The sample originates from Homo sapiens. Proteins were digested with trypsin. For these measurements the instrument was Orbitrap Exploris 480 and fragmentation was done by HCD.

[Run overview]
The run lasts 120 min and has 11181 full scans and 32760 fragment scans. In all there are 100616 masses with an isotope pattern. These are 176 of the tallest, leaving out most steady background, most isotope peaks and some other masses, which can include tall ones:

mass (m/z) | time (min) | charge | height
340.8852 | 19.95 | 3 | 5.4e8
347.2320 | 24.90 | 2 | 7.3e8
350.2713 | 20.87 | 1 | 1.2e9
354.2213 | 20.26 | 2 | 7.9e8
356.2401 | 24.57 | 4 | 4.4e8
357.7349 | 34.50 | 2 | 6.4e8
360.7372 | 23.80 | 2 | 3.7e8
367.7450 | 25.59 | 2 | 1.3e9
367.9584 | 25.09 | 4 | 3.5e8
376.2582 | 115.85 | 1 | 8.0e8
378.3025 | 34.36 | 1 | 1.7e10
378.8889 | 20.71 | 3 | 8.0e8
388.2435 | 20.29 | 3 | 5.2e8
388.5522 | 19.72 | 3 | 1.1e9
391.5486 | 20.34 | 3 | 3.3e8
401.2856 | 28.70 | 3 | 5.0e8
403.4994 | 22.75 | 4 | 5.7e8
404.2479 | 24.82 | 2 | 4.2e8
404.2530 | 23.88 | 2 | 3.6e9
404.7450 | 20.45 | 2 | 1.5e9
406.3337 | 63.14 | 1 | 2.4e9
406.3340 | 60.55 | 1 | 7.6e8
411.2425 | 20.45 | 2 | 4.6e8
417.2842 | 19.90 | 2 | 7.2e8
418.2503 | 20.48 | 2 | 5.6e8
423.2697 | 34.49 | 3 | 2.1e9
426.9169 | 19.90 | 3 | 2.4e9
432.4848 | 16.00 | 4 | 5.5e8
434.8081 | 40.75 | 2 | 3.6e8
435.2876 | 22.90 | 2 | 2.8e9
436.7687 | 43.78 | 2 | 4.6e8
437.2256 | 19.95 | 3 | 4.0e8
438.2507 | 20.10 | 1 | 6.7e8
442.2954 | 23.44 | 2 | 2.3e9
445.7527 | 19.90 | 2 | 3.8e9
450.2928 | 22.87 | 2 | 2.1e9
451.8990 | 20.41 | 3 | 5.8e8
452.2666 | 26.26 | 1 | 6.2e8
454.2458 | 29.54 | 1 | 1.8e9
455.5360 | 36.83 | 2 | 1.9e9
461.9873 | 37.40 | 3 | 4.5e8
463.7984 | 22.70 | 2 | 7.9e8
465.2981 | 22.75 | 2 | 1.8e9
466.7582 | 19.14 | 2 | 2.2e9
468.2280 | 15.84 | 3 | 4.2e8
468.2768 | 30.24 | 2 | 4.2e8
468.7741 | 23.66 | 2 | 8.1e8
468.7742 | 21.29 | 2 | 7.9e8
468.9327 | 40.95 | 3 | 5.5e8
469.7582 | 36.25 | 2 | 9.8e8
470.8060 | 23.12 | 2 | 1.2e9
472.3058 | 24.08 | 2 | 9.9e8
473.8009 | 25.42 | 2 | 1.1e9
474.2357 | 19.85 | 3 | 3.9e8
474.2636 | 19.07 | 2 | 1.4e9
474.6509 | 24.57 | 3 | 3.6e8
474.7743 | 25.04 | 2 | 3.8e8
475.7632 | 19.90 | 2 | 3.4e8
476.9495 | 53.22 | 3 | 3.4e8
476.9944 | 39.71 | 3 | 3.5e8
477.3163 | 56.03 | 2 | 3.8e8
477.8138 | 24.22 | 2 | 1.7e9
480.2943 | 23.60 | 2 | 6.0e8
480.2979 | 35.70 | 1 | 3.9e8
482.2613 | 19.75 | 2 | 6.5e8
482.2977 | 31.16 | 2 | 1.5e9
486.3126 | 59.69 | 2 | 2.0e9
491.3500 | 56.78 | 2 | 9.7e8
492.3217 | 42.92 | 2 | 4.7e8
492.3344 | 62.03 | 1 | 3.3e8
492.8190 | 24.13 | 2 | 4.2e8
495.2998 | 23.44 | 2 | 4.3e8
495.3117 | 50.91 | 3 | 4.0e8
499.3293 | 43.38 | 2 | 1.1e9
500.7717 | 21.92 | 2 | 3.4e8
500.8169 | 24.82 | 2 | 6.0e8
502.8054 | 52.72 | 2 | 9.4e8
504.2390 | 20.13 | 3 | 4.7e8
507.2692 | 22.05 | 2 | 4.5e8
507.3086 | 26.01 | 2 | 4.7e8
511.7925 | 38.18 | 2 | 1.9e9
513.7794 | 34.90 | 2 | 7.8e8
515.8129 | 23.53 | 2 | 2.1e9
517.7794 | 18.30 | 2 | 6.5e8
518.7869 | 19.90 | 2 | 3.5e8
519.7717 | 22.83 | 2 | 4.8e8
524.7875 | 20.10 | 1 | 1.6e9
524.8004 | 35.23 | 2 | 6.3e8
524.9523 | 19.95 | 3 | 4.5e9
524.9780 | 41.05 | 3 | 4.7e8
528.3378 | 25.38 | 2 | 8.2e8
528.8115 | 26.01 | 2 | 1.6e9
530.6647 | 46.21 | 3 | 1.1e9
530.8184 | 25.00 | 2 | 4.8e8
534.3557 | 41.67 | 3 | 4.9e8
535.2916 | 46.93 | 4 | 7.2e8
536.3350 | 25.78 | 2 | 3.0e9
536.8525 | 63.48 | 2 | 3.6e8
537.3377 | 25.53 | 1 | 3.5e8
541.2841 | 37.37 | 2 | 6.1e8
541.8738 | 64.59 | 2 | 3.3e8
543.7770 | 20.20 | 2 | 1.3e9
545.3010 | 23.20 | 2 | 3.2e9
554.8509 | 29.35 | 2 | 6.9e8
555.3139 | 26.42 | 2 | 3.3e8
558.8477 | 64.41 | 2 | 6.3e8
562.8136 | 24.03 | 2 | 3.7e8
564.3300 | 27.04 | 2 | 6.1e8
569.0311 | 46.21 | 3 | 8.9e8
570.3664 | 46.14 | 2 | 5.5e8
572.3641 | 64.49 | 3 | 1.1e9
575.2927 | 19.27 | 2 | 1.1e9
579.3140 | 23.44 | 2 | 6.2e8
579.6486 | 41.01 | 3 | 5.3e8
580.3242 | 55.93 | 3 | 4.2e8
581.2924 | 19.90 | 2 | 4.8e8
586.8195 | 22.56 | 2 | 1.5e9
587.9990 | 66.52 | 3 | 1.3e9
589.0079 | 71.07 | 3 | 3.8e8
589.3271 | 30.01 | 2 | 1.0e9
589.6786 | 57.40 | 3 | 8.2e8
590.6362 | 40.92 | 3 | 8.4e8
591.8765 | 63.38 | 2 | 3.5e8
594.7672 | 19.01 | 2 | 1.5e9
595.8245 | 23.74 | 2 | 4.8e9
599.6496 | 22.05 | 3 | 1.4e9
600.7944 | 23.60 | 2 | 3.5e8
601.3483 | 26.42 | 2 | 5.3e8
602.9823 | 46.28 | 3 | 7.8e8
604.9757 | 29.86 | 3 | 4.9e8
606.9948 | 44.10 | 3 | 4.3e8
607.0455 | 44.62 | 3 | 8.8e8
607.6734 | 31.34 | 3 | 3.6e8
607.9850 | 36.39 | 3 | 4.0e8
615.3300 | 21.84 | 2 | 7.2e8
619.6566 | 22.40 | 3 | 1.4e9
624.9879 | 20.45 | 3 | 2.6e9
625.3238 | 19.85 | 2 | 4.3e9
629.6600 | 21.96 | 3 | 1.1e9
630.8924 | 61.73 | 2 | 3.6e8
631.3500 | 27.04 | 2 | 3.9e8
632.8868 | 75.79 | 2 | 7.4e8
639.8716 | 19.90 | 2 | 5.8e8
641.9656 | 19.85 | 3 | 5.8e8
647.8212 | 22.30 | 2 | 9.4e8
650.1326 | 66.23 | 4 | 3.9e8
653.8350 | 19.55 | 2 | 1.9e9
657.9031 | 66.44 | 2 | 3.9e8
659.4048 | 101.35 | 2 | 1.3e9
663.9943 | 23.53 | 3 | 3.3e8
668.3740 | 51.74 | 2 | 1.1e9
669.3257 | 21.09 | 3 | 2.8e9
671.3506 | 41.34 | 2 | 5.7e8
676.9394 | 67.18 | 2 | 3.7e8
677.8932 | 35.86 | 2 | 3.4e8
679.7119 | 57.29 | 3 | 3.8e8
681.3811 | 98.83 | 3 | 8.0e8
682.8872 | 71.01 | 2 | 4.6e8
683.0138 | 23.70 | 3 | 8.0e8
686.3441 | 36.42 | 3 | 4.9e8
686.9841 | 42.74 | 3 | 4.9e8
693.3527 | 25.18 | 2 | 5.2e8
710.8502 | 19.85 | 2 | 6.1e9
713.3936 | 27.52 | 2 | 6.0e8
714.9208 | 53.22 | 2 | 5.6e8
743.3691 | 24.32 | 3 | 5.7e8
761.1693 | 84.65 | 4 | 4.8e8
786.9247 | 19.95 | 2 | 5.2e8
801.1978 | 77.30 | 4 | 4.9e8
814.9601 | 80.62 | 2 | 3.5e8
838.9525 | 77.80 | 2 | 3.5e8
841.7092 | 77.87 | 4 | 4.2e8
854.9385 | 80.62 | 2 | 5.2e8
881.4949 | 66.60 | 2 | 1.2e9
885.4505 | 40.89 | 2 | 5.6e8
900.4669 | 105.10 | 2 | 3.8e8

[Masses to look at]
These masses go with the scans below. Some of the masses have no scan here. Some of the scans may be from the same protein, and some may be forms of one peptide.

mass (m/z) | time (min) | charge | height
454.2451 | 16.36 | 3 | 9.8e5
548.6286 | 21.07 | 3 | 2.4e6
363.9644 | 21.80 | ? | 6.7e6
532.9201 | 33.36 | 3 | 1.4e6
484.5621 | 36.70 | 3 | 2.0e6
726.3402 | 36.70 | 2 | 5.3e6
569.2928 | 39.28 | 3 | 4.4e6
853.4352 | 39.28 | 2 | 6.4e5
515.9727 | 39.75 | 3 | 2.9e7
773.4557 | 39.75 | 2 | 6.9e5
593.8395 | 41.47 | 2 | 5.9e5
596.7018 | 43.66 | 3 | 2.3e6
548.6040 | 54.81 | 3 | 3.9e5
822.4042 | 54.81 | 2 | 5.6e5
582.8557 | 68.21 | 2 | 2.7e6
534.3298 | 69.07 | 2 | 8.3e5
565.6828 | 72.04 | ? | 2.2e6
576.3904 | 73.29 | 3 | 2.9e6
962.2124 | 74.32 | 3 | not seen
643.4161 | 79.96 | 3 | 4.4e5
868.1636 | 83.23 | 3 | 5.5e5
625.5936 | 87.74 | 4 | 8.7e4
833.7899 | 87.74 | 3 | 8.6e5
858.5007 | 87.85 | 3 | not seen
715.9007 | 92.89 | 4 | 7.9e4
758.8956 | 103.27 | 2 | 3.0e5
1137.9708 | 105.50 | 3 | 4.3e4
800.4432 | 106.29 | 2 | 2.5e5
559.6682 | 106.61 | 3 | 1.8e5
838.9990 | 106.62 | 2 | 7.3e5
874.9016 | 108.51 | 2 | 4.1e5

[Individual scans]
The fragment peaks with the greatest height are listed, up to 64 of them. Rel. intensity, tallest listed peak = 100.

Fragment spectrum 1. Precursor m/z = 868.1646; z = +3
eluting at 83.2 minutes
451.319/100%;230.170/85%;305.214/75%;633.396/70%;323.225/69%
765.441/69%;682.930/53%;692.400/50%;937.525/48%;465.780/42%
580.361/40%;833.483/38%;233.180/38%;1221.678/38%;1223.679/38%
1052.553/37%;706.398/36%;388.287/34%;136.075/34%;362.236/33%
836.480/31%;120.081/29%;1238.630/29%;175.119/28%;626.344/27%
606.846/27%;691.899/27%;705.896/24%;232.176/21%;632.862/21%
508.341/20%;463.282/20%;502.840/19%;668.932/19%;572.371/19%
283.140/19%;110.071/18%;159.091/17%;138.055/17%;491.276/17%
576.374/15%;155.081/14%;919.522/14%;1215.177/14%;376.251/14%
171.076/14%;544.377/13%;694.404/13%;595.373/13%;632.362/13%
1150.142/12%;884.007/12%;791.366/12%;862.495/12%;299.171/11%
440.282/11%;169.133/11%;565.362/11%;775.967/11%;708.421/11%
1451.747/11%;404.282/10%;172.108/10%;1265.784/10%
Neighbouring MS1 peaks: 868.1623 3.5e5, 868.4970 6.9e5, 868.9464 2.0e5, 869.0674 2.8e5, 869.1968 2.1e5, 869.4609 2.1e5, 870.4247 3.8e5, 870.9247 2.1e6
Candidates:
1. [TMTpro]-GPIK[TMTpro]FNVWDTAGQEK[TMTpro] - 99%
Protein: GTP-binding nuclear protein Ran (RAN, P62826)
Annotated peaks: 120.081 (Imm-F), 159.091 (Imm-W), 305.214 (cleaved tag), 362.236 (b1), 451.319 (y1), 502.840 (b4^2), 544.377 (a3), 572.371 (b3), 576.374 (b5^2), 580.361 (y2), 633.396 (b6^2), 682.930 (b7^2), 708.421 (y3), 765.441 (y4), 775.967 (b8^2), 833.483 (b9^2), 836.480 (y5), 862.495 (prec-NH3^3), 884.007 (b10^2), 919.522 (b11^2), 937.525 (y6), 1052.553 (y7), 1238.630 (y8), 1265.784 (b6), 1451.747 (y10)

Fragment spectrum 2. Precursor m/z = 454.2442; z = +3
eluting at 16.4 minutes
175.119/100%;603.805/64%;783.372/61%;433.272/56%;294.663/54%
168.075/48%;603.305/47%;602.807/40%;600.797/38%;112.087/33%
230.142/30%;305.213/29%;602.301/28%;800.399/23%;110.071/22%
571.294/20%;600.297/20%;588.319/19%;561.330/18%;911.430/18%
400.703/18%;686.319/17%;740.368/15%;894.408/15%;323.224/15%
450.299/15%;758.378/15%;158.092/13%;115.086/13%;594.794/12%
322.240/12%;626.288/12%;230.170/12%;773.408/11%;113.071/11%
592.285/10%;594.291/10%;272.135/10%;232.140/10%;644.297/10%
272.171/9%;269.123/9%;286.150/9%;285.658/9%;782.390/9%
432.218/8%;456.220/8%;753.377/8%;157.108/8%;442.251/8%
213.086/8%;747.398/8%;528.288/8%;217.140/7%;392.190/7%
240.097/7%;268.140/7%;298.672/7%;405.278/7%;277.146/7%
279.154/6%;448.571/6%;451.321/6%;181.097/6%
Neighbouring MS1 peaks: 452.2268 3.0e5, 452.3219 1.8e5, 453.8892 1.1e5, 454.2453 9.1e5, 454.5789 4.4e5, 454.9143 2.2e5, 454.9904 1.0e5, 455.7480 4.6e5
Candidates:
1. [TMTpro]-QQPDEQRR - 95%
Protein: Heterogeneous nuclear ribonucleoprotein L (HNRNPL, P14866)
Annotated peaks: 112.087 (Imm-R-NH3), 157.108 (y1-H2O), 158.092 (y1-NH3), 175.119 (y1), 213.086 (internal PD), 230.142 (y3^2), 285.658 (y4-H2O^2), 286.150 (y4-NH3^2), 294.663 (y4^2), 305.213 (cleaved tag), 392.190 (y6-NH3^2), 400.703 (y6^2), 405.278 (a1), 433.272 (b1), 442.251 (y3-NH3), 448.571 (prec-NH3^3), 456.220 (y7-NH3^2), 561.330 (b2), 571.294 (y4-NH3), 588.319 (y4), 626.288 (internal PDEQR), 686.319 (y5-NH3), 773.408 (b4), 782.390 (y6-H2O), 783.372 (y6-NH3), 800.399 (y6), 911.430 (y7-NH3)

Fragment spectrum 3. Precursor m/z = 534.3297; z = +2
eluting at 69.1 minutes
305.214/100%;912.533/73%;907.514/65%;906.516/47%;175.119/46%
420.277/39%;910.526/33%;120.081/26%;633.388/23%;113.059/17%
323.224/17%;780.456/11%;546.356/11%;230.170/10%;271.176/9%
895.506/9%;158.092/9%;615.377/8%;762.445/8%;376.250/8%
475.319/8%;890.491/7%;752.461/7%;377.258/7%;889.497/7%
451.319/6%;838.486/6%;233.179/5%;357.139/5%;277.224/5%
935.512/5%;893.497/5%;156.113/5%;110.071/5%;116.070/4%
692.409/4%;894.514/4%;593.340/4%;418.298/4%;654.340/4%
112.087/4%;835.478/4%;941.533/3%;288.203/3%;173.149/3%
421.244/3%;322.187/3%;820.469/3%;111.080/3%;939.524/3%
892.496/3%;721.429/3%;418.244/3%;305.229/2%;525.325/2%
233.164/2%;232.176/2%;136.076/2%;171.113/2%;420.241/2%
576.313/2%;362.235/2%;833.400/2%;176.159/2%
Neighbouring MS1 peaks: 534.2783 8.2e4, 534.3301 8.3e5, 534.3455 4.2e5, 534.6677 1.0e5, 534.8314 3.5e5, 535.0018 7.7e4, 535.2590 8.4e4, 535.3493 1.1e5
Candidates:
1. [TMTpro]-AVASFLR - 98%
Protein: Carboxypeptidase B2 (CPB2, Q96IY4)
Annotated peaks: 112.087 (Imm-R-NH3), 120.081 (Imm-F), 158.092 (y1-NH3), 175.119 (y1), 271.176 (y2-NH3), 288.203 (y2), 305.214 (cleaved tag), 376.250 (b1), 418.244 (y3-NH3), 475.319 (b2), 525.325 (prec-H2O^2), 546.356 (b3), 576.313 (y5-NH3), 593.340 (y5), 615.377 (b4-H2O), 633.388 (b4), 692.409 (y6), 752.461 (a5), 762.445 (b5-H2O), 780.456 (b5)

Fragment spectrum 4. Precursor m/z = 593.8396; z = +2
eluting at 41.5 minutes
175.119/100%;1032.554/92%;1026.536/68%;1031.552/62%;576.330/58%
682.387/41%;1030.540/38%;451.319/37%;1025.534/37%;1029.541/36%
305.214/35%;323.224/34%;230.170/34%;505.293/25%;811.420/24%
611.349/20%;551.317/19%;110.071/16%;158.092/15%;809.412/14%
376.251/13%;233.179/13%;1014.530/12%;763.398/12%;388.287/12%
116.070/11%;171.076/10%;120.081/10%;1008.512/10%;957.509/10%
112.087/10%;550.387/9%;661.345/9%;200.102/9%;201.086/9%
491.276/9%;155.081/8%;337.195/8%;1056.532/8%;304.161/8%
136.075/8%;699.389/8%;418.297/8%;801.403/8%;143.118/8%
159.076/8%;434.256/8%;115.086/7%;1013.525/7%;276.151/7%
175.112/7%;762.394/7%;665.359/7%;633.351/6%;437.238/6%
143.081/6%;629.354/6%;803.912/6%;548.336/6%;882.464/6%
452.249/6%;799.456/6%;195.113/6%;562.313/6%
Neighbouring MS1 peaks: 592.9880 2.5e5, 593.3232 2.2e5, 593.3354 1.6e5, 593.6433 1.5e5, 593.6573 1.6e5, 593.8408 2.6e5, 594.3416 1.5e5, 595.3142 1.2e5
Candidates:
1. [TMTpro]-AEAPPLER - 98%
Protein: Interferon-inducible double-stranded RNA-dependent protein kinase activator A (PRKRA, O75569)
Annotated peaks: 112.087 (Imm-R-NH3), 158.092 (y1-NH3), 175.119 (y1), 304.161 (y2), 305.214 (cleaved tag), 376.251 (b1), 437.238 (internal PPLE), 505.293 (b2), 548.336 (a3), 576.330 (b3), 611.349 (y5), 665.359 (y6-NH3), 682.387 (y6)

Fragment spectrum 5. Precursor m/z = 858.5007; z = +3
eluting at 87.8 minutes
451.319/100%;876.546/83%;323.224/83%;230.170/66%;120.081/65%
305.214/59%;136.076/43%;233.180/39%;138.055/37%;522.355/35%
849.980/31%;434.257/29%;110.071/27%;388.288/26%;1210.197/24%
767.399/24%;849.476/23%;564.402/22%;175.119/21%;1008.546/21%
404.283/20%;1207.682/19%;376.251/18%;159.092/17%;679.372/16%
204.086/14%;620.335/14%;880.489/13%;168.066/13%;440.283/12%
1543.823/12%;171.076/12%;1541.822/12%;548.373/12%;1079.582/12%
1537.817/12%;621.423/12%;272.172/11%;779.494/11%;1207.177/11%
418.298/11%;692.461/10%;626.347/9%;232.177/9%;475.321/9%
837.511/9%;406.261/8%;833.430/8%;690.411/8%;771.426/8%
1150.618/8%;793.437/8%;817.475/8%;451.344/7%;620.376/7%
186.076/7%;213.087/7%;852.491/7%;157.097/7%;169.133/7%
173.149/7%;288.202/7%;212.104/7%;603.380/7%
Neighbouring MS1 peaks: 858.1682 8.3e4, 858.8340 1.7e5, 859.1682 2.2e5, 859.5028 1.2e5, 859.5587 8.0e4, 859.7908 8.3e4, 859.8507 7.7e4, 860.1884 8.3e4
Candidates:
1. [TMTpro]-EWFLQAAK[TMTpro]DPSAVAK[TMTpro] - 99%
Protein: Glucose-6-phosphate isomerase (GPI, P06744)
Annotated peaks: 120.081 (Imm-F), 159.092 (Imm-W), 305.214 (cleaved tag), 406.261 (a1), 434.257 (b1), 451.319 (y1), 522.355 (y2), 620.335 (b2), 621.423 (y3), 690.411 (internal AAK[TMTpro]D), 692.461 (y4), 767.399 (b3), 779.494 (y5), 849.476 (b9^2), 849.980 (b9^2 isotope), 852.491 (prec-H2O^3), 876.546 (y6), 880.489 (b4), 1008.546 (b5), 1079.582 (b6), 1150.618 (b7)

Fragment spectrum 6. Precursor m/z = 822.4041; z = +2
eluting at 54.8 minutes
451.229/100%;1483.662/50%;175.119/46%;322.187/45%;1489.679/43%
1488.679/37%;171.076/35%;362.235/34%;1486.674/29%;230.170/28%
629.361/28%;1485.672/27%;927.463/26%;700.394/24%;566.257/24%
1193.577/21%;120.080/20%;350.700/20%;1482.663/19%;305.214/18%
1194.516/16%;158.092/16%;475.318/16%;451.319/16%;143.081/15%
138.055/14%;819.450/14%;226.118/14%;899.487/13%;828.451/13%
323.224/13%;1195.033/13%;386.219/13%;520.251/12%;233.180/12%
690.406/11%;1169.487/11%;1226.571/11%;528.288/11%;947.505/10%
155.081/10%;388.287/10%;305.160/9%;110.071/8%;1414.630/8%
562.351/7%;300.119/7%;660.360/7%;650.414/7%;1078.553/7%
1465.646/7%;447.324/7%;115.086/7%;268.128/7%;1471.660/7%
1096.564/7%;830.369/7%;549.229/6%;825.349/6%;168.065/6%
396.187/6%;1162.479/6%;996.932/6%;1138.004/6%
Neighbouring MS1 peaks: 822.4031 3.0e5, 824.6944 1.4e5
Candidates:
1. [TMTpro]-GISQEQMN[Deamidated]EFR - 99%
Protein: Alpha-actinin-1 (ACTN1, P12814)
Annotated peaks: 120.080 (Imm-F), 158.092 (y1-NH3), 175.119 (y1), 305.160 (y2-NH3), 305.214 (cleaved tag), 322.187 (y2), 362.235 (b1), 447.324 (a2), 451.229 (y3), 475.318 (b2), 549.229 (y4-NH3), 562.351 (b3), 566.257 (y4), 690.406 (b4), 819.450 (b5), 825.349 (y6), 947.505 (b6), 1078.553 (b7), 1169.487 (y9), 1193.577 (b8)

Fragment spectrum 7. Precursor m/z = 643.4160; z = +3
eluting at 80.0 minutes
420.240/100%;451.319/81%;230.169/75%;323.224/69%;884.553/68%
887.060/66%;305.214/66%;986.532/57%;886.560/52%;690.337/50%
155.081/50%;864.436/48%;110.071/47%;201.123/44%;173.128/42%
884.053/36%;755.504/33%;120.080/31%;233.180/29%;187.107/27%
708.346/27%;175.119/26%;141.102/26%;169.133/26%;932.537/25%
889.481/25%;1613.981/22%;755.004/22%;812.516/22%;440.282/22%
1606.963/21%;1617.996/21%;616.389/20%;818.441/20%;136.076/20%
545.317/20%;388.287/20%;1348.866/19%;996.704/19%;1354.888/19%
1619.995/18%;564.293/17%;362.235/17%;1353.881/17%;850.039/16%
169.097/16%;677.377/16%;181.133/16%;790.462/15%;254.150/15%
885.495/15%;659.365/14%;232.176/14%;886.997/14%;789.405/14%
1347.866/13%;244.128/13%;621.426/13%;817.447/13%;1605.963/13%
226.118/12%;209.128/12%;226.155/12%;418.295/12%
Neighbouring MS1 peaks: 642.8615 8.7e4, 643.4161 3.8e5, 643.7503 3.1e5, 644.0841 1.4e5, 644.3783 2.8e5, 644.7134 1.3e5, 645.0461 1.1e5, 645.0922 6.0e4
Candidates:
1. [TMTpro]-N[Deamidated]GLSLAALK[TMTpro]K[TMTpro] - 98%
Protein: Histone H1.5 (H1-5, P16401)
Annotated peaks: 305.214 (cleaved tag), 420.240 (b1), 451.319 (y1), 659.365 (b4-H2O), 677.377 (b4), 755.004 (y9^2), 755.504 (y9^2 isotope), 790.462 (b5), 932.537 (b7), 996.704 (y3)

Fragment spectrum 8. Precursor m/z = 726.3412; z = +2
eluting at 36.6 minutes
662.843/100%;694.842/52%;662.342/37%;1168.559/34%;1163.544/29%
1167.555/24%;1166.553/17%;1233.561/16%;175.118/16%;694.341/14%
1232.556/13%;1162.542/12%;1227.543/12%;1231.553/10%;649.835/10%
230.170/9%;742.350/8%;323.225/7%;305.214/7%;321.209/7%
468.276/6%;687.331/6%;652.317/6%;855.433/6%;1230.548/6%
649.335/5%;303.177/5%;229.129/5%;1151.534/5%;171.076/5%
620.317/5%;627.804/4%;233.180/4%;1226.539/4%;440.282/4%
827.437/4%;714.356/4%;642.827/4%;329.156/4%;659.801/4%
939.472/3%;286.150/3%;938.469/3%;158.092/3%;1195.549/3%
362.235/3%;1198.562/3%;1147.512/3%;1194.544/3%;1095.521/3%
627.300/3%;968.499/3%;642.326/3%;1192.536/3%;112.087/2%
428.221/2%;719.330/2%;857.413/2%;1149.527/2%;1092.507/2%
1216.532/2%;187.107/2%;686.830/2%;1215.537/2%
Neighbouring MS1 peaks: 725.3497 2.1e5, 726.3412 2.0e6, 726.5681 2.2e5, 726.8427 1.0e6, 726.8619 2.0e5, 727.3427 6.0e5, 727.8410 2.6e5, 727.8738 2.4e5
Candidates:
1. [TMTpro]-YC[Carbamidomethyl]NLM[Oxidation]M[Oxidation]QR - 90%
Protein: Ribonuclease 4 (RNASE4, P34096)
Annotated peaks: 112.087 (Imm-R-NH3), 158.092 (y1-NH3), 175.118 (y1), 286.150 (y2-NH3), 303.177 (y2), 305.214 (cleaved tag), 440.282 (a1), 468.276 (b1), 694.341 (prec-CH4SO^2), 714.356 (a3), 742.350 (b3), 827.437 (a4), 855.433 (b4), 938.469 (b5-CH4SO), 939.472 (b5-CH4SO isotope)

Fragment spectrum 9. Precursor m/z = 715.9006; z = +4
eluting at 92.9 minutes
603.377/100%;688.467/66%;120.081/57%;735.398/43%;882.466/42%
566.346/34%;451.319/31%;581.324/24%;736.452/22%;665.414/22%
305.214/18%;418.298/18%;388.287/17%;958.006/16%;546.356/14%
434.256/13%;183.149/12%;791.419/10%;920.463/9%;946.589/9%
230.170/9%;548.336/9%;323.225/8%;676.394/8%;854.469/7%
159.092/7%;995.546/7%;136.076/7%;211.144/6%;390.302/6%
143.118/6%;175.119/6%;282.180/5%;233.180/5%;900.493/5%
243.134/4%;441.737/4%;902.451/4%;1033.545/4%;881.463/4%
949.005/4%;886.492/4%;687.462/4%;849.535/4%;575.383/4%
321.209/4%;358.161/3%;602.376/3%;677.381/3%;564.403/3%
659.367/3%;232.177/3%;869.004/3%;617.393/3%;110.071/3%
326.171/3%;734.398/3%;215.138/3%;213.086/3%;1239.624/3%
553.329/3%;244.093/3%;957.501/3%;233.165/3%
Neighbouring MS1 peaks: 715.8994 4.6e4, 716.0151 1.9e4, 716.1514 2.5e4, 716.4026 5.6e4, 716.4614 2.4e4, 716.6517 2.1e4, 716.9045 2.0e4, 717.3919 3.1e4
Candidates:
1. [TMTpro]-EFPGFLEN[Deamidated]QK[TMTpro]DPLAVDK[TMTpro] - 90%
2. [TMTpro]-EFPGFLENQ[Deamidated]K[TMTpro]DPLAVDK[TMTpro] - 5%
Protein: Protein S100-A10 (S100A10, P60903)
Annotated peaks for the first candidate: 120.081 (Imm-F), 183.149 (internal PL-CO), 211.144 (internal PL), 213.086 (internal DP), 215.138 (internal LE-CO), 243.134 (internal LE), 244.093 (internal N[Deamidated]Q), 282.180 (internal PLA), 305.214 (cleaved tag), 326.171 (internal DPL), 358.161 (internal LEN[Deamidated]), 434.256 (b1), 451.319 (y1), 548.336 (y2-H2O), 553.329 (a2), 566.346 (y2), 581.324 (b2), 665.414 (y3), 676.394 (internal N[Deamidated]QK[TMTpro]), 735.398 (b4), 736.452 (y4), 791.419 (internal N[Deamidated]QK[TMTpro]D), 849.535 (y5), 854.469 (a5), 869.004 (y10^2), 882.466 (b5), 900.493 (b10^2), 946.589 (y6), 949.005 (b11-H2O^2), 958.006 (b11^2), 995.546 (b6), 1239.624 (b8)

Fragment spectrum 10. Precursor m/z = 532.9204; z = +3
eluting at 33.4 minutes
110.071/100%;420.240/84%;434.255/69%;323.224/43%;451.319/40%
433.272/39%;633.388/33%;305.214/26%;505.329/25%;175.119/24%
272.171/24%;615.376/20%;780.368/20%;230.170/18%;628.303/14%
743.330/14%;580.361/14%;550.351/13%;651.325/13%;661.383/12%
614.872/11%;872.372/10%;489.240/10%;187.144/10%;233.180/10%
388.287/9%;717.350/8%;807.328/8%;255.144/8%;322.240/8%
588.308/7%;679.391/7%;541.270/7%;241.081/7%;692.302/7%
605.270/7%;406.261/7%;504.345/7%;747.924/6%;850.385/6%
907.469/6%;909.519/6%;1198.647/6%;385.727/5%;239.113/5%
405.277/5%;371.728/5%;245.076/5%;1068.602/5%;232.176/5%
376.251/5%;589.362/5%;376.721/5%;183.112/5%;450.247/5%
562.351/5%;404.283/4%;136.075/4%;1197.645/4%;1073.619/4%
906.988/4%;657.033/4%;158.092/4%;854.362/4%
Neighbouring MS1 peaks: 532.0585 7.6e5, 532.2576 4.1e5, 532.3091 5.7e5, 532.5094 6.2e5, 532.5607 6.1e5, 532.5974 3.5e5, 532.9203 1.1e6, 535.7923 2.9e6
Candidates:
1. [TMTpro]-DIQEDSGM[Oxidation]EPR - 99%
Protein: CAAX prenyl protease 1 homolog (ZMPSTE24, O75844)
Annotated peaks: 158.092 (y1-NH3), 175.119 (y1), 255.144 (y2-NH3), 272.171 (y2), 305.214 (cleaved tag), 420.240 (b1), 505.329 (a2), 541.270 (y5-CH4SO), 605.270 (y5), 628.303 (y6-CH4SO), 633.388 (a3), 661.383 (b3), 692.302 (y6), 743.330 (y7-CH4SO), 807.328 (y7), 872.372 (y8-CH4SO)

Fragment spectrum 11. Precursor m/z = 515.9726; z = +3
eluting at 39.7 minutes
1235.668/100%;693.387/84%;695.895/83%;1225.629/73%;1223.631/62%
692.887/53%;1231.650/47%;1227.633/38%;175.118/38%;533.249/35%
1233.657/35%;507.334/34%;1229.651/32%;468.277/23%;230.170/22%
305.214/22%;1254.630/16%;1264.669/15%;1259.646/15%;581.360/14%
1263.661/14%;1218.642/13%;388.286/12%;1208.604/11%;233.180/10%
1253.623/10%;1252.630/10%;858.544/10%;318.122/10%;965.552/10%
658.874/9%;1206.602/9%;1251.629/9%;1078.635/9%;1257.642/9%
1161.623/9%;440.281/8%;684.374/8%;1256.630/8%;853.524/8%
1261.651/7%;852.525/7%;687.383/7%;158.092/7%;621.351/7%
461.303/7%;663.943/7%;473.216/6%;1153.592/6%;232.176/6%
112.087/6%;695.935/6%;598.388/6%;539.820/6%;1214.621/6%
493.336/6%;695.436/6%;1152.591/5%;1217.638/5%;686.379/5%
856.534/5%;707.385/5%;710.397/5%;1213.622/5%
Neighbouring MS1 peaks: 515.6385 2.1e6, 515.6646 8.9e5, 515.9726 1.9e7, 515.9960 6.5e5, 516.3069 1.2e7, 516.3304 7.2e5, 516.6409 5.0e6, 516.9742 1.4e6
Candidates:
1. [TMTpro]-YIK[TMTpro]PTC[Carbamidomethyl]R - 95%
Protein: Carboxypeptidase B2 (CPB2, Q96IY4)
Annotated peaks: 112.087 (Imm-R-NH3), 158.092 (y1-NH3), 175.118 (y1), 305.214 (cleaved tag), 318.122 (y2-NH3), 440.281 (a1), 468.277 (b1), 507.334 (b3^2), 533.249 (y4), 539.820 (y6^2), 581.360 (b2), 965.552 (y5), 1078.635 (y6)

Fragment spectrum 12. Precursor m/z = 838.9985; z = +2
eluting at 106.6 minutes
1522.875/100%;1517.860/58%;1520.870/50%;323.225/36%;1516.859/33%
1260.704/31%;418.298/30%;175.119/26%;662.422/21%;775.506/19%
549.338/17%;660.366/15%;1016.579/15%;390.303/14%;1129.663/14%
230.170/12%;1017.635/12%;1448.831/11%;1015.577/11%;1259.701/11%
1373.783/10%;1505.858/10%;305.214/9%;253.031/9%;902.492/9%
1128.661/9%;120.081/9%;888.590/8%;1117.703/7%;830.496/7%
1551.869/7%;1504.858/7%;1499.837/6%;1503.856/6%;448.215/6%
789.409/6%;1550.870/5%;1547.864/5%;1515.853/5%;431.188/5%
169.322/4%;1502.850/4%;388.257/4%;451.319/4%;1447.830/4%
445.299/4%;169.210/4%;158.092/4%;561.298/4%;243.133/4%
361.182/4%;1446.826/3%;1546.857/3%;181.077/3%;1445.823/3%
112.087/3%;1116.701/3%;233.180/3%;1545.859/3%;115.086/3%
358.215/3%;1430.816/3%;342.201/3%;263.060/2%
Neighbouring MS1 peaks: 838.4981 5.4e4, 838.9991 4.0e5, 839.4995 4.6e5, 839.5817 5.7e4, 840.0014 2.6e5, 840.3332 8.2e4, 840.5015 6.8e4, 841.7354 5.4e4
Candidates:
1. [TMTpro]-LMLLLEVISGER - 99%
Protein: Alpha-actinin-1 (ACTN1, P12814) (or a close relative)
Annotated peaks: 112.087 (Imm-R-NH3), 158.092 (y1-NH3), 175.119 (y1), 305.214 (cleaved tag), 342.201 (internal LEV), 358.215 (internal MLL), 361.182 (y3), 390.303 (a1), 418.298 (b1), 431.188 (y4-NH3), 448.215 (y4), 549.338 (b2), 561.298 (y5), 660.366 (y6), 662.422 (b3), 775.506 (b4), 789.409 (y7), 888.590 (b5), 902.492 (y8), 1015.577 (y9), 1017.635 (b6), 1116.701 (b7), 1128.661 (y10), 1259.701 (y11)

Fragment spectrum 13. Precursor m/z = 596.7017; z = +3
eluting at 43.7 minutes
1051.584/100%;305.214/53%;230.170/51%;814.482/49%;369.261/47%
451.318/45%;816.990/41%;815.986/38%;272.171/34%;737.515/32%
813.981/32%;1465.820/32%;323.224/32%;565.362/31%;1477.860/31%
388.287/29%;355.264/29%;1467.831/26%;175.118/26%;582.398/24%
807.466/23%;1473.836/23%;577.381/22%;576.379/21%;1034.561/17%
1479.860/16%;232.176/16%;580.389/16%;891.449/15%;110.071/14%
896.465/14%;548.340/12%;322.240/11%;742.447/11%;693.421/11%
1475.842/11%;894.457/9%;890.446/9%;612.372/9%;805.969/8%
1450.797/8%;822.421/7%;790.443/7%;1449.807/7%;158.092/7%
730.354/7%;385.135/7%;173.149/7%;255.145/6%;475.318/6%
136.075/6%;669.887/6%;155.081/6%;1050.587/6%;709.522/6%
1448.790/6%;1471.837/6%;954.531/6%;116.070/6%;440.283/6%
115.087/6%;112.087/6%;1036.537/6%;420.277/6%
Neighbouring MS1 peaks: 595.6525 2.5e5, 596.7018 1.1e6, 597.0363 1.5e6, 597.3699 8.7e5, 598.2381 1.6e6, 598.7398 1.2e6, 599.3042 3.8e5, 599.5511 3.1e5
Candidates:
1. [TMTpro]-K[TMTpro]PFNQNK[TMTpro] - 99%
Protein: Receptor-type tyrosine-protein phosphatase C (PTPRC, P08575)
Annotated peaks: 305.214 (cleaved tag), 369.261 (b1^2), 451.318 (y1), 548.340 (b4^2), 565.362 (y2), 612.372 (b5^2), 693.421 (y3), 709.522 (a1), 737.515 (b1), 790.443 (y4-NH3), 807.466 (y4), 954.531 (y5), 1034.561 (y6-NH3), 1051.584 (y6)

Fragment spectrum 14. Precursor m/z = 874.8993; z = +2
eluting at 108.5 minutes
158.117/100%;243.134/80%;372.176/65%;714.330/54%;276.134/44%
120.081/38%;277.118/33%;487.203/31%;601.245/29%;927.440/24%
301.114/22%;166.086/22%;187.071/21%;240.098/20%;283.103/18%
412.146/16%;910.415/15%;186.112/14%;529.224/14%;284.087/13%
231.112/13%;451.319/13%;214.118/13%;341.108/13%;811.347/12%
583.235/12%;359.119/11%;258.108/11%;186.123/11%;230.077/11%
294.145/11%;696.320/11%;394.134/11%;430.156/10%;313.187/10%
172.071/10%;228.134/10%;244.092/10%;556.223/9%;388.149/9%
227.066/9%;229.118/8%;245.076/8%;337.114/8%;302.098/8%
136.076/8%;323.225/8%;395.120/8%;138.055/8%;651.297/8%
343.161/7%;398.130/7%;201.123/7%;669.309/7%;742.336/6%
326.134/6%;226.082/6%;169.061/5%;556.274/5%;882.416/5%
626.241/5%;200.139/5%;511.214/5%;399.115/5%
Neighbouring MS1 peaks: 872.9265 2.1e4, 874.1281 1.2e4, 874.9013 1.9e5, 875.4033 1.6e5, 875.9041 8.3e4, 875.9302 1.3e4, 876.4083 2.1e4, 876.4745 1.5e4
Candidates: no peptide assigned

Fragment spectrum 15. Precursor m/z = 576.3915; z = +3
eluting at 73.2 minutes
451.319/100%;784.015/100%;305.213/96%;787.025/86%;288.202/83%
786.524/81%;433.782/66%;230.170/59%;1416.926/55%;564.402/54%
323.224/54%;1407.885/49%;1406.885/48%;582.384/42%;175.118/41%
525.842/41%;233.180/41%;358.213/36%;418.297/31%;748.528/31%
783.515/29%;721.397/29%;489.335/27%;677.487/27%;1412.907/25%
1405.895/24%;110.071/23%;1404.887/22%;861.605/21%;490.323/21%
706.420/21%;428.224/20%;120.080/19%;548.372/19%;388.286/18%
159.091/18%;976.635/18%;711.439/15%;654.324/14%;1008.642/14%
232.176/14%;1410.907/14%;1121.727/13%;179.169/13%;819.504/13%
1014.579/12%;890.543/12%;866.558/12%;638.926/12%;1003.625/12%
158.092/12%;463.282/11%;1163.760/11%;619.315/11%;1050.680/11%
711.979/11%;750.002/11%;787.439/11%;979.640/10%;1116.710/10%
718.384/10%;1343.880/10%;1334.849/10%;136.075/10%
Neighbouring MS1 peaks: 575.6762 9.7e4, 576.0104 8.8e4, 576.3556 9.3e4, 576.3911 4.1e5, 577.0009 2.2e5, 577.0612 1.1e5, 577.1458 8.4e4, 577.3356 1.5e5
Candidates:
1. [TMTpro]-EK[TMTpro]IALLK[TMTpro] - 50%
2. [TMTpro]-EK[TMTpro]LALLK[TMTpro] - 50%
Protein: Syntaxin-8 (STX8, Q9UNK0) (or a close relative)
Annotated peaks for the first candidate: 305.213 (cleaved tag), 433.782 (b2^2), 451.319 (y1), 490.323 (b3^2), 525.842 (b4^2), 564.402 (y2), 582.384 (b5^2), 638.926 (b6^2), 677.487 (y3), 748.528 (y4), 861.605 (y5), 866.558 (b2), 979.640 (b3), 1050.680 (b4), 1163.760 (b5)

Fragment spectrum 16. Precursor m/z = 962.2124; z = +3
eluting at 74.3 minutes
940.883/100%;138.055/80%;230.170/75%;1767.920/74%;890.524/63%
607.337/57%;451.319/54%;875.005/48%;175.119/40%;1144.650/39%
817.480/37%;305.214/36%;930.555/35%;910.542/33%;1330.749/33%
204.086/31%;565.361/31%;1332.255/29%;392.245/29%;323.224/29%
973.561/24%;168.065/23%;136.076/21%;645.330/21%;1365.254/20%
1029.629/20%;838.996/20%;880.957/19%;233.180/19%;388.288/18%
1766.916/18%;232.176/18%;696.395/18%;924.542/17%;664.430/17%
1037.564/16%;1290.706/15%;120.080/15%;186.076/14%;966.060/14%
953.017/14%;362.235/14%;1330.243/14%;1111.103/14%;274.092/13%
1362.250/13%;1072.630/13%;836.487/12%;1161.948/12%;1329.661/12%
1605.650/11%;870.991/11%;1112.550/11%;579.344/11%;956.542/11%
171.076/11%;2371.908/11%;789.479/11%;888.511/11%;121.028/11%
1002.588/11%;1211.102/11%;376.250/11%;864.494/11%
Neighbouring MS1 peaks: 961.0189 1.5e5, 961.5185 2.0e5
Candidates:
1. [TMTpro]-SNTPILVDGK[TMTpro]DVM[Oxidation]PEVNK[TMTpro] - 99%
Protein: Glucose-6-phosphate isomerase (GPI, P06744)
Annotated peaks: 305.214 (cleaved tag), 392.245 (b1), 451.319 (y1), 565.361 (y2), 579.344 (a3), 607.337 (b3), 664.430 (y3), 789.479 (a5), 817.480 (b5), 838.996 (y10-CH4SO^2), 870.991 (y10^2), 875.005 (b11^2), 890.524 (y5), 924.542 (b12^2), 930.555 (b6), 940.883 (prec-CH4SO^3), 956.542 (prec-NH3^3), 973.561 (y6-CH4SO), 1029.629 (b7), 1037.564 (y6), 1072.630 (y7-CH4SO), 1111.103 (b15^2), 1144.650 (b8)

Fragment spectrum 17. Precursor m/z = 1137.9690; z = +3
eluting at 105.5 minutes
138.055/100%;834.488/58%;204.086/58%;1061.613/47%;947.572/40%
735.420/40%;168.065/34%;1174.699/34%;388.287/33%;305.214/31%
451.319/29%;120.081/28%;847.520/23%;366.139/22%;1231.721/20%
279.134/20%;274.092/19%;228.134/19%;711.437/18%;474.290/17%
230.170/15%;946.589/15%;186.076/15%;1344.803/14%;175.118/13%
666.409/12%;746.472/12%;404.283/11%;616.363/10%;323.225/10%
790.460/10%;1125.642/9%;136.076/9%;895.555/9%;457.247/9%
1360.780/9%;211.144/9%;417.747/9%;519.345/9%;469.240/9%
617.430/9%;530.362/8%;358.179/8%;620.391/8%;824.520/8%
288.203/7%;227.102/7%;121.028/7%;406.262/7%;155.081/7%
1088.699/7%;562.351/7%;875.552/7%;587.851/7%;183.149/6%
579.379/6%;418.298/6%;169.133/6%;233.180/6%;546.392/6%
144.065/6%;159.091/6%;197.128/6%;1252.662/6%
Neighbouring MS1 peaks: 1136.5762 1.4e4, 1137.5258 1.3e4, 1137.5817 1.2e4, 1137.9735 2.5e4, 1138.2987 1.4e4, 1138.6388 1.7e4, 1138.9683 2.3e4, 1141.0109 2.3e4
Candidates:
1. [TMTpro]-TITDVINIGIGGSDLGPLM[Oxidation]VTEALK[TMTpro]PY - 75%
2. [TMTpro]-TITDVINIGIGGSDLGP[Oxidation]LMVTEALK[TMTpro]PY - 25%
Protein: Glucose-6-phosphate isomerase (GPI, P06744)
Annotated peaks for the first candidate: 136.076 (Imm-Y), 228.134 (internal GIG), 279.134 (y2), 305.214 (cleaved tag), 358.179 (internal PLM[Oxidation]), 406.262 (b1), 457.247 (internal PLM[Oxidation]V), 519.345 (b2), 617.430 (internal ALK[TMTpro]), 620.391 (b3), 711.437 (y3), 735.420 (b4), 746.472 (internal EALK[TMTpro]), 824.520 (y4), 834.488 (b5), 895.555 (y5), 947.572 (b6), 1061.613 (b7), 1125.642 (y7), 1174.699 (b8), 1231.721 (b9), 1344.803 (b10)

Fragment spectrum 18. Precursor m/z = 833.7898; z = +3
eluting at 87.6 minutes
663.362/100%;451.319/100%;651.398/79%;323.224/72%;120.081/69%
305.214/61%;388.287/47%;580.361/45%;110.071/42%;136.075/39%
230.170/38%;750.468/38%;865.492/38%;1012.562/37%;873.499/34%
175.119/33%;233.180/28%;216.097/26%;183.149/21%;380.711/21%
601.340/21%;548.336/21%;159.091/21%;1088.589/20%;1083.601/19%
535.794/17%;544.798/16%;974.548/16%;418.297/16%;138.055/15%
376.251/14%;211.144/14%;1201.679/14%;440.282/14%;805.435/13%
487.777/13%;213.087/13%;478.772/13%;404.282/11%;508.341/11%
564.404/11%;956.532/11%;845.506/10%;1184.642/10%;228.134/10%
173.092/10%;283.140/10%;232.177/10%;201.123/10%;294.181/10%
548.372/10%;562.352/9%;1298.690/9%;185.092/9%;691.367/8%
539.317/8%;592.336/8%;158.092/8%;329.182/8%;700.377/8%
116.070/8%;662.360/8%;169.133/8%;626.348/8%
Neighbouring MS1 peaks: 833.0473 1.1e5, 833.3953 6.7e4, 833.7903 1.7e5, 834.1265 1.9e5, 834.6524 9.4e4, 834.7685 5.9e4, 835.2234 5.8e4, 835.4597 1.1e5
Candidates:
1. K[TMTpro]DDPLTNLNTAFDVAEK[TMTpro] - 90%
2. [TMTpro]-KDDPLTNLNTAFDVAEK[TMTpro] - 5%
Protein: Alpha-actinin-1 (ACTN1, P12814)
Annotated peaks for the first candidate: 120.081 (Imm-F), 173.092 (internal TA), 183.149 (internal PL-CO), 185.092 (internal DP-CO), 211.144 (internal PL), 213.087 (internal DP), 216.097 (internal TN), 228.134 (internal NL), 305.214 (cleaved tag), 329.182 (internal LTN), 380.711 (b4^2), 451.319 (y1), 478.772 (b6-H2O^2), 487.777 (b6^2), 535.794 (b7-H2O^2), 539.317 (internal PLTNL), 544.798 (b7^2), 548.336 (b2), 562.352 (y2-H2O), 580.361 (y2), 592.336 (b8-H2O^2), 601.340 (b8^2), 651.398 (y3), 663.362 (b3), 700.377 (b10-NH3^2), 750.468 (y4), 845.506 (a5), 865.492 (y5), 873.499 (b5), 956.532 (b6-H2O), 974.548 (b6), 1012.562 (y6), 1083.601 (y7), 1088.589 (b7), 1184.642 (y8), 1201.679 (b8), 1298.690 (y9)

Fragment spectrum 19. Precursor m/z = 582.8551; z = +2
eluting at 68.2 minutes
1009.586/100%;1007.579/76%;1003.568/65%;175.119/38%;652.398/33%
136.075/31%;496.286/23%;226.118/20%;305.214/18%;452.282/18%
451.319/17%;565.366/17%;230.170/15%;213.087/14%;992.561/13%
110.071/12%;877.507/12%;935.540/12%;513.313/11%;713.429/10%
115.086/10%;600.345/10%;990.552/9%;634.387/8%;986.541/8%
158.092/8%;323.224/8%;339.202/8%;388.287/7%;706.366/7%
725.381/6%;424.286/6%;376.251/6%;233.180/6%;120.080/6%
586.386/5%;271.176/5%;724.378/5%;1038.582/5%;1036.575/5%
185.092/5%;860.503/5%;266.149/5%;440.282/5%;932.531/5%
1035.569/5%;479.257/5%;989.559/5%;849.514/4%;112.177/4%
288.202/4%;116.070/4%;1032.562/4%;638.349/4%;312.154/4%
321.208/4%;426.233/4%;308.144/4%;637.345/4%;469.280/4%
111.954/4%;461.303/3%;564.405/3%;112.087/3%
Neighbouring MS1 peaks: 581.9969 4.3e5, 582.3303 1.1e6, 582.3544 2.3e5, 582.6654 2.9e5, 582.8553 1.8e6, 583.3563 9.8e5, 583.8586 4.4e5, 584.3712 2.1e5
Candidates:
1. [TMTpro]-FISPQLR - 95%
Protein: Anthrax toxin receptor 1 (ANTXR1, Q9H6X2)
Annotated peaks: 112.087 (Imm-R-NH3), 120.080 (Imm-F), 158.092 (y1-NH3), 175.119 (y1), 271.176 (y2-NH3), 288.202 (y2), 305.214 (cleaved tag), 339.202 (internal PQL), 424.286 (a1), 426.233 (internal ISPQ), 452.282 (b1), 496.286 (y4-NH3), 513.313 (y4), 565.366 (b2), 600.345 (y5), 634.387 (b3-H2O), 652.398 (b3), 713.429 (y6), 849.514 (a5), 877.507 (b5)

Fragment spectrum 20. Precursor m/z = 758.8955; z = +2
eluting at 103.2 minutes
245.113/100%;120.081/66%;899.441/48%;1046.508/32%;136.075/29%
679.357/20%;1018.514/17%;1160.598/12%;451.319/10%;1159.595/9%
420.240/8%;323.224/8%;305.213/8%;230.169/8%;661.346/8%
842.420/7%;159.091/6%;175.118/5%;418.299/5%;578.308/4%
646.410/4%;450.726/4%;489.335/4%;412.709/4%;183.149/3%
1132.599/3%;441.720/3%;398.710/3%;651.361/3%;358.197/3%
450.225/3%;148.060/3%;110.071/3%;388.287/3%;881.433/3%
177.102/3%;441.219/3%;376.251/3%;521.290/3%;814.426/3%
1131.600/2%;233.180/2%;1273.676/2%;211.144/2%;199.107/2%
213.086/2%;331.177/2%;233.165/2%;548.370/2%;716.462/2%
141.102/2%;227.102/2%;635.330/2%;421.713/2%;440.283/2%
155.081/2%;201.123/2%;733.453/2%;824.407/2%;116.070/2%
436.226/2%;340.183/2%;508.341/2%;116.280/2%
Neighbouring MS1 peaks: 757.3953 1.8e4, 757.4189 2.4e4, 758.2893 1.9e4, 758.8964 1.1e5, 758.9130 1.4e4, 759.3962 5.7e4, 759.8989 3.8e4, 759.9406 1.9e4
Candidates:
1. [TMTpro]-DTGTYGFLLPE - 99%
Protein: Carboxypeptidase B2 (CPB2, Q96IY4)
Annotated peaks: 120.081 (Imm-F), 136.075 (Imm-Y), 148.060 (y1), 183.149 (internal LP-CO), 211.144 (internal LP), 227.102 (y2-H2O), 245.113 (y2), 305.213 (cleaved tag), 340.183 (y3-H2O), 358.197 (y3), 420.240 (b1), 521.290 (b2), 578.308 (b3), 651.361 (a4), 661.346 (b4-H2O), 679.357 (b4), 814.426 (a5), 824.407 (b5-H2O), 842.420 (b5), 881.433 (b6-H2O), 899.441 (b6), 1018.514 (a7), 1046.508 (b7), 1131.600 (a8), 1132.599 (a8 isotope), 1159.595 (b8), 1160.598 (b8 isotope)

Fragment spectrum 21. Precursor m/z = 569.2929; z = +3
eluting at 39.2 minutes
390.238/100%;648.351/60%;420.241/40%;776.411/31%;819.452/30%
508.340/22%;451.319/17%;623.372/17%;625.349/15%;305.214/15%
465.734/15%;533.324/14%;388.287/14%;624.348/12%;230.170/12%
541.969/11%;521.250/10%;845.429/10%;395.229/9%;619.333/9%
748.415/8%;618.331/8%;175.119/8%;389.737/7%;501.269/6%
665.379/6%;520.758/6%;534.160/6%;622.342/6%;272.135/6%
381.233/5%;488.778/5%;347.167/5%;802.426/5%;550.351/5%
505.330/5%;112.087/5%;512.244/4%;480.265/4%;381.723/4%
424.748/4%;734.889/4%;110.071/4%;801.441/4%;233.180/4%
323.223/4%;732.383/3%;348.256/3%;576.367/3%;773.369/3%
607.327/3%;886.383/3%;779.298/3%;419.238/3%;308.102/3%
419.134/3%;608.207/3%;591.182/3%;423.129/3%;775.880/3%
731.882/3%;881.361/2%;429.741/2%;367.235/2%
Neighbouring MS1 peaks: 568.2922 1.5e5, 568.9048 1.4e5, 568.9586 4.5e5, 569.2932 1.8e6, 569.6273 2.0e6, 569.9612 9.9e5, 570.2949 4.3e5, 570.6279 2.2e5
Candidates:
1. [TMTpro]-DLDQC[Trioxidation]RDGK[TMTpro] - 90%
Protein: Protein S100-A10 (S100A10, P60903)
Annotated peaks: 112.087 (Imm-R-NH3), 272.135 (internal RD), 305.214 (cleaved tag), 308.102 (internal C[Trioxidation]R), 381.233 (y4-H2O^2), 381.723 (y4-NH3^2), 390.238 (y4^2), 420.241 (b1), 423.129 (internal C[Trioxidation]RD), 451.319 (y1), 465.734 (y5^2), 505.330 (a2), 508.340 (y2), 520.758 (y6-H2O^2), 521.250 (y6-NH3^2), 533.324 (b2), 623.372 (y3), 648.351 (b3), 748.415 (a4), 776.411 (b4)

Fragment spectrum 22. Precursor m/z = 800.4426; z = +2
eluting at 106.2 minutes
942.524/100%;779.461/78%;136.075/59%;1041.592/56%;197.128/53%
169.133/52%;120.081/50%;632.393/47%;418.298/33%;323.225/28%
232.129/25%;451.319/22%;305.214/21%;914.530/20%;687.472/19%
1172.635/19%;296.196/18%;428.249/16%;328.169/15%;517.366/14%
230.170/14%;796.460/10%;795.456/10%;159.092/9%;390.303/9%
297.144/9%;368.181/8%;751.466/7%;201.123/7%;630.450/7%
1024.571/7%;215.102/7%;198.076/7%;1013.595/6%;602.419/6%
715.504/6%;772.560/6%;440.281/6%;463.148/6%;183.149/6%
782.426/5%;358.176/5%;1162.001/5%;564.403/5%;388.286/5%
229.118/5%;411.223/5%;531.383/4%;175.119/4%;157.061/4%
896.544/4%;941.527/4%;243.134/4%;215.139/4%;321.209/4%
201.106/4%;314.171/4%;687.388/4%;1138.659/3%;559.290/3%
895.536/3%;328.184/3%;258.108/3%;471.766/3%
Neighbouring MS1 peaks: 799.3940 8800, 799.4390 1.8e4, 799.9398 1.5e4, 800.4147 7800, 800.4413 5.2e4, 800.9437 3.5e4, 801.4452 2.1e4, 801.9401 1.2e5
Candidates:
1. [TMTpro]-LVDFYVMPVVN - 99%
Protein: Carboxypeptidase B2 (CPB2, Q96IY4)
Annotated peaks: 120.081 (Imm-F), 136.075 (Imm-Y), 169.133 (internal PV-CO), 197.128 (internal PV), 215.102 (y2-NH3), 232.129 (y2), 296.196 (internal PVV), 305.214 (cleaved tag), 314.171 (y3-NH3), 328.169 (internal VMP), 390.303 (a1), 411.223 (y4-NH3), 418.298 (b1), 428.249 (y4), 517.366 (b2), 559.290 (y5), 632.393 (b3), 751.466 (a4), 779.461 (b4), 914.530 (a5), 942.524 (b5), 1013.595 (a6), 1041.592 (b6), 1172.635 (b7)

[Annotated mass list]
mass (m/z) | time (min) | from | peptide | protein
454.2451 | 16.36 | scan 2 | [TMTpro]-QQPDEQRR | HNRNPL
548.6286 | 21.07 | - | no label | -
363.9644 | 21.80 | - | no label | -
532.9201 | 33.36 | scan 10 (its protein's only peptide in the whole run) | [TMTpro]-DIQEDSGM[Oxidation]EPR | ZMPSTE24 (rests on one peptide)
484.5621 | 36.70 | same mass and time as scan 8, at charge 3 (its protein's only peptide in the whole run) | [TMTpro]-YC[Carbamidomethyl]NLM[Oxidation]M[Oxidation]QR | RNASE4 (rests on one peptide)
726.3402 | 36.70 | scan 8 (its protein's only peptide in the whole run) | [TMTpro]-YC[Carbamidomethyl]NLM[Oxidation]M[Oxidation]QR | RNASE4 (rests on one peptide)
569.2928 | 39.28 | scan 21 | [TMTpro]-DLDQC[Trioxidation]RDGK[TMTpro] | S100A10
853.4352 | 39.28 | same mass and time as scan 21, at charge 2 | [TMTpro]-DLDQC[Trioxidation]RDGK[TMTpro] | S100A10
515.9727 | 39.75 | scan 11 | [TMTpro]-YIK[TMTpro]PTC[Carbamidomethyl]R | CPB2
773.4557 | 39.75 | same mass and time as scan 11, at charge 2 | [TMTpro]-YIK[TMTpro]PTC[Carbamidomethyl]R | CPB2
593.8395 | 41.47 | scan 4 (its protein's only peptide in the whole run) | [TMTpro]-AEAPPLER | PRKRA (rests on one peptide)
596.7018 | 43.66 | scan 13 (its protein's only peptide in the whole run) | [TMTpro]-K[TMTpro]PFNQNK[TMTpro] | PTPRC (rests on one peptide)
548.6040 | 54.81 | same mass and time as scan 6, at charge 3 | [TMTpro]-GISQEQMN[Deamidated]EFR | ACTN1
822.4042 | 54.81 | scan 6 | [TMTpro]-GISQEQMN[Deamidated]EFR | ACTN1
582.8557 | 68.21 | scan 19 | [TMTpro]-FISPQLR | ANTXR1
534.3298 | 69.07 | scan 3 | [TMTpro]-AVASFLR | CPB2
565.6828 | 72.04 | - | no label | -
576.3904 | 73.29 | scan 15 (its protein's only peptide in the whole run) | [TMTpro]-EK[TMTpro]IALLK[TMTpro] (I or L uncertain) | STX8 (or a close relative) (rests on one peptide)
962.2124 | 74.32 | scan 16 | [TMTpro]-SNTPILVDGK[TMTpro]DVM[Oxidation]PEVNK[TMTpro] | GPI
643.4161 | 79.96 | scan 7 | [TMTpro]-N[Deamidated]GLSLAALK[TMTpro]K[TMTpro] | H1-5
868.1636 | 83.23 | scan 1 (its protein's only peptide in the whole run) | [TMTpro]-GPIK[TMTpro]FNVWDTAGQEK[TMTpro] | RAN (rests on one peptide)
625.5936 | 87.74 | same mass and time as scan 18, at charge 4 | K[TMTpro]DDPLTNLNTAFDVAEK[TMTpro] (site uncertain) | ACTN1
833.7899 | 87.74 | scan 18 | K[TMTpro]DDPLTNLNTAFDVAEK[TMTpro] (site uncertain) | ACTN1
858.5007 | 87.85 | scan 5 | [TMTpro]-EWFLQAAK[TMTpro]DPSAVAK[TMTpro] | GPI
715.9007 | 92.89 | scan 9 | [TMTpro]-EFPGFLEN[Deamidated]QK[TMTpro]DPLAVDK[TMTpro] (site uncertain) | S100A10
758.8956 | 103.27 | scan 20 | [TMTpro]-DTGTYGFLLPE | CPB2
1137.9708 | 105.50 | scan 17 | [TMTpro]-TITDVINIGIGGSDLGPLM[Oxidation]VTEALK[TMTpro]PY (site uncertain) | GPI
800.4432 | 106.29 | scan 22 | [TMTpro]-LVDFYVMPVVN | CPB2
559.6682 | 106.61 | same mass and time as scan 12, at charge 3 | [TMTpro]-LMLLLEVISGER | ACTN1 (or a close relative)
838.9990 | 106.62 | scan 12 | [TMTpro]-LMLLLEVISGER | ACTN1 (or a close relative)
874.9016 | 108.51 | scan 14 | no label | -

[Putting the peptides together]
- Scans 3, 11, 20 and 22: 4 peptides of Carboxypeptidase B2 (CPB2, Q96IY4). These scans cover residues 214-224, 291-297, 388-398 and 400-406 of its 423 residues.
- Scans 5, 16 and 17: 3 peptides of Glucose-6-phosphate isomerase (GPI, P06744). These scans cover residues 107-124, 148-174 and 227-241 of its 558 residues.
- Scans 6, 12 and 18: 3 peptides of Alpha-actinin-1 (ACTN1, P12814). These scans cover residues 65-76, 198-214 and 742-752 of its 892 residues. 1 of the peptides could also come from a close relative.
- Scans 9 and 21: 2 peptides of Protein S100-A10 (S100A10, P60903). These scans cover residues 38-54 and 58-66 of its 97 residues.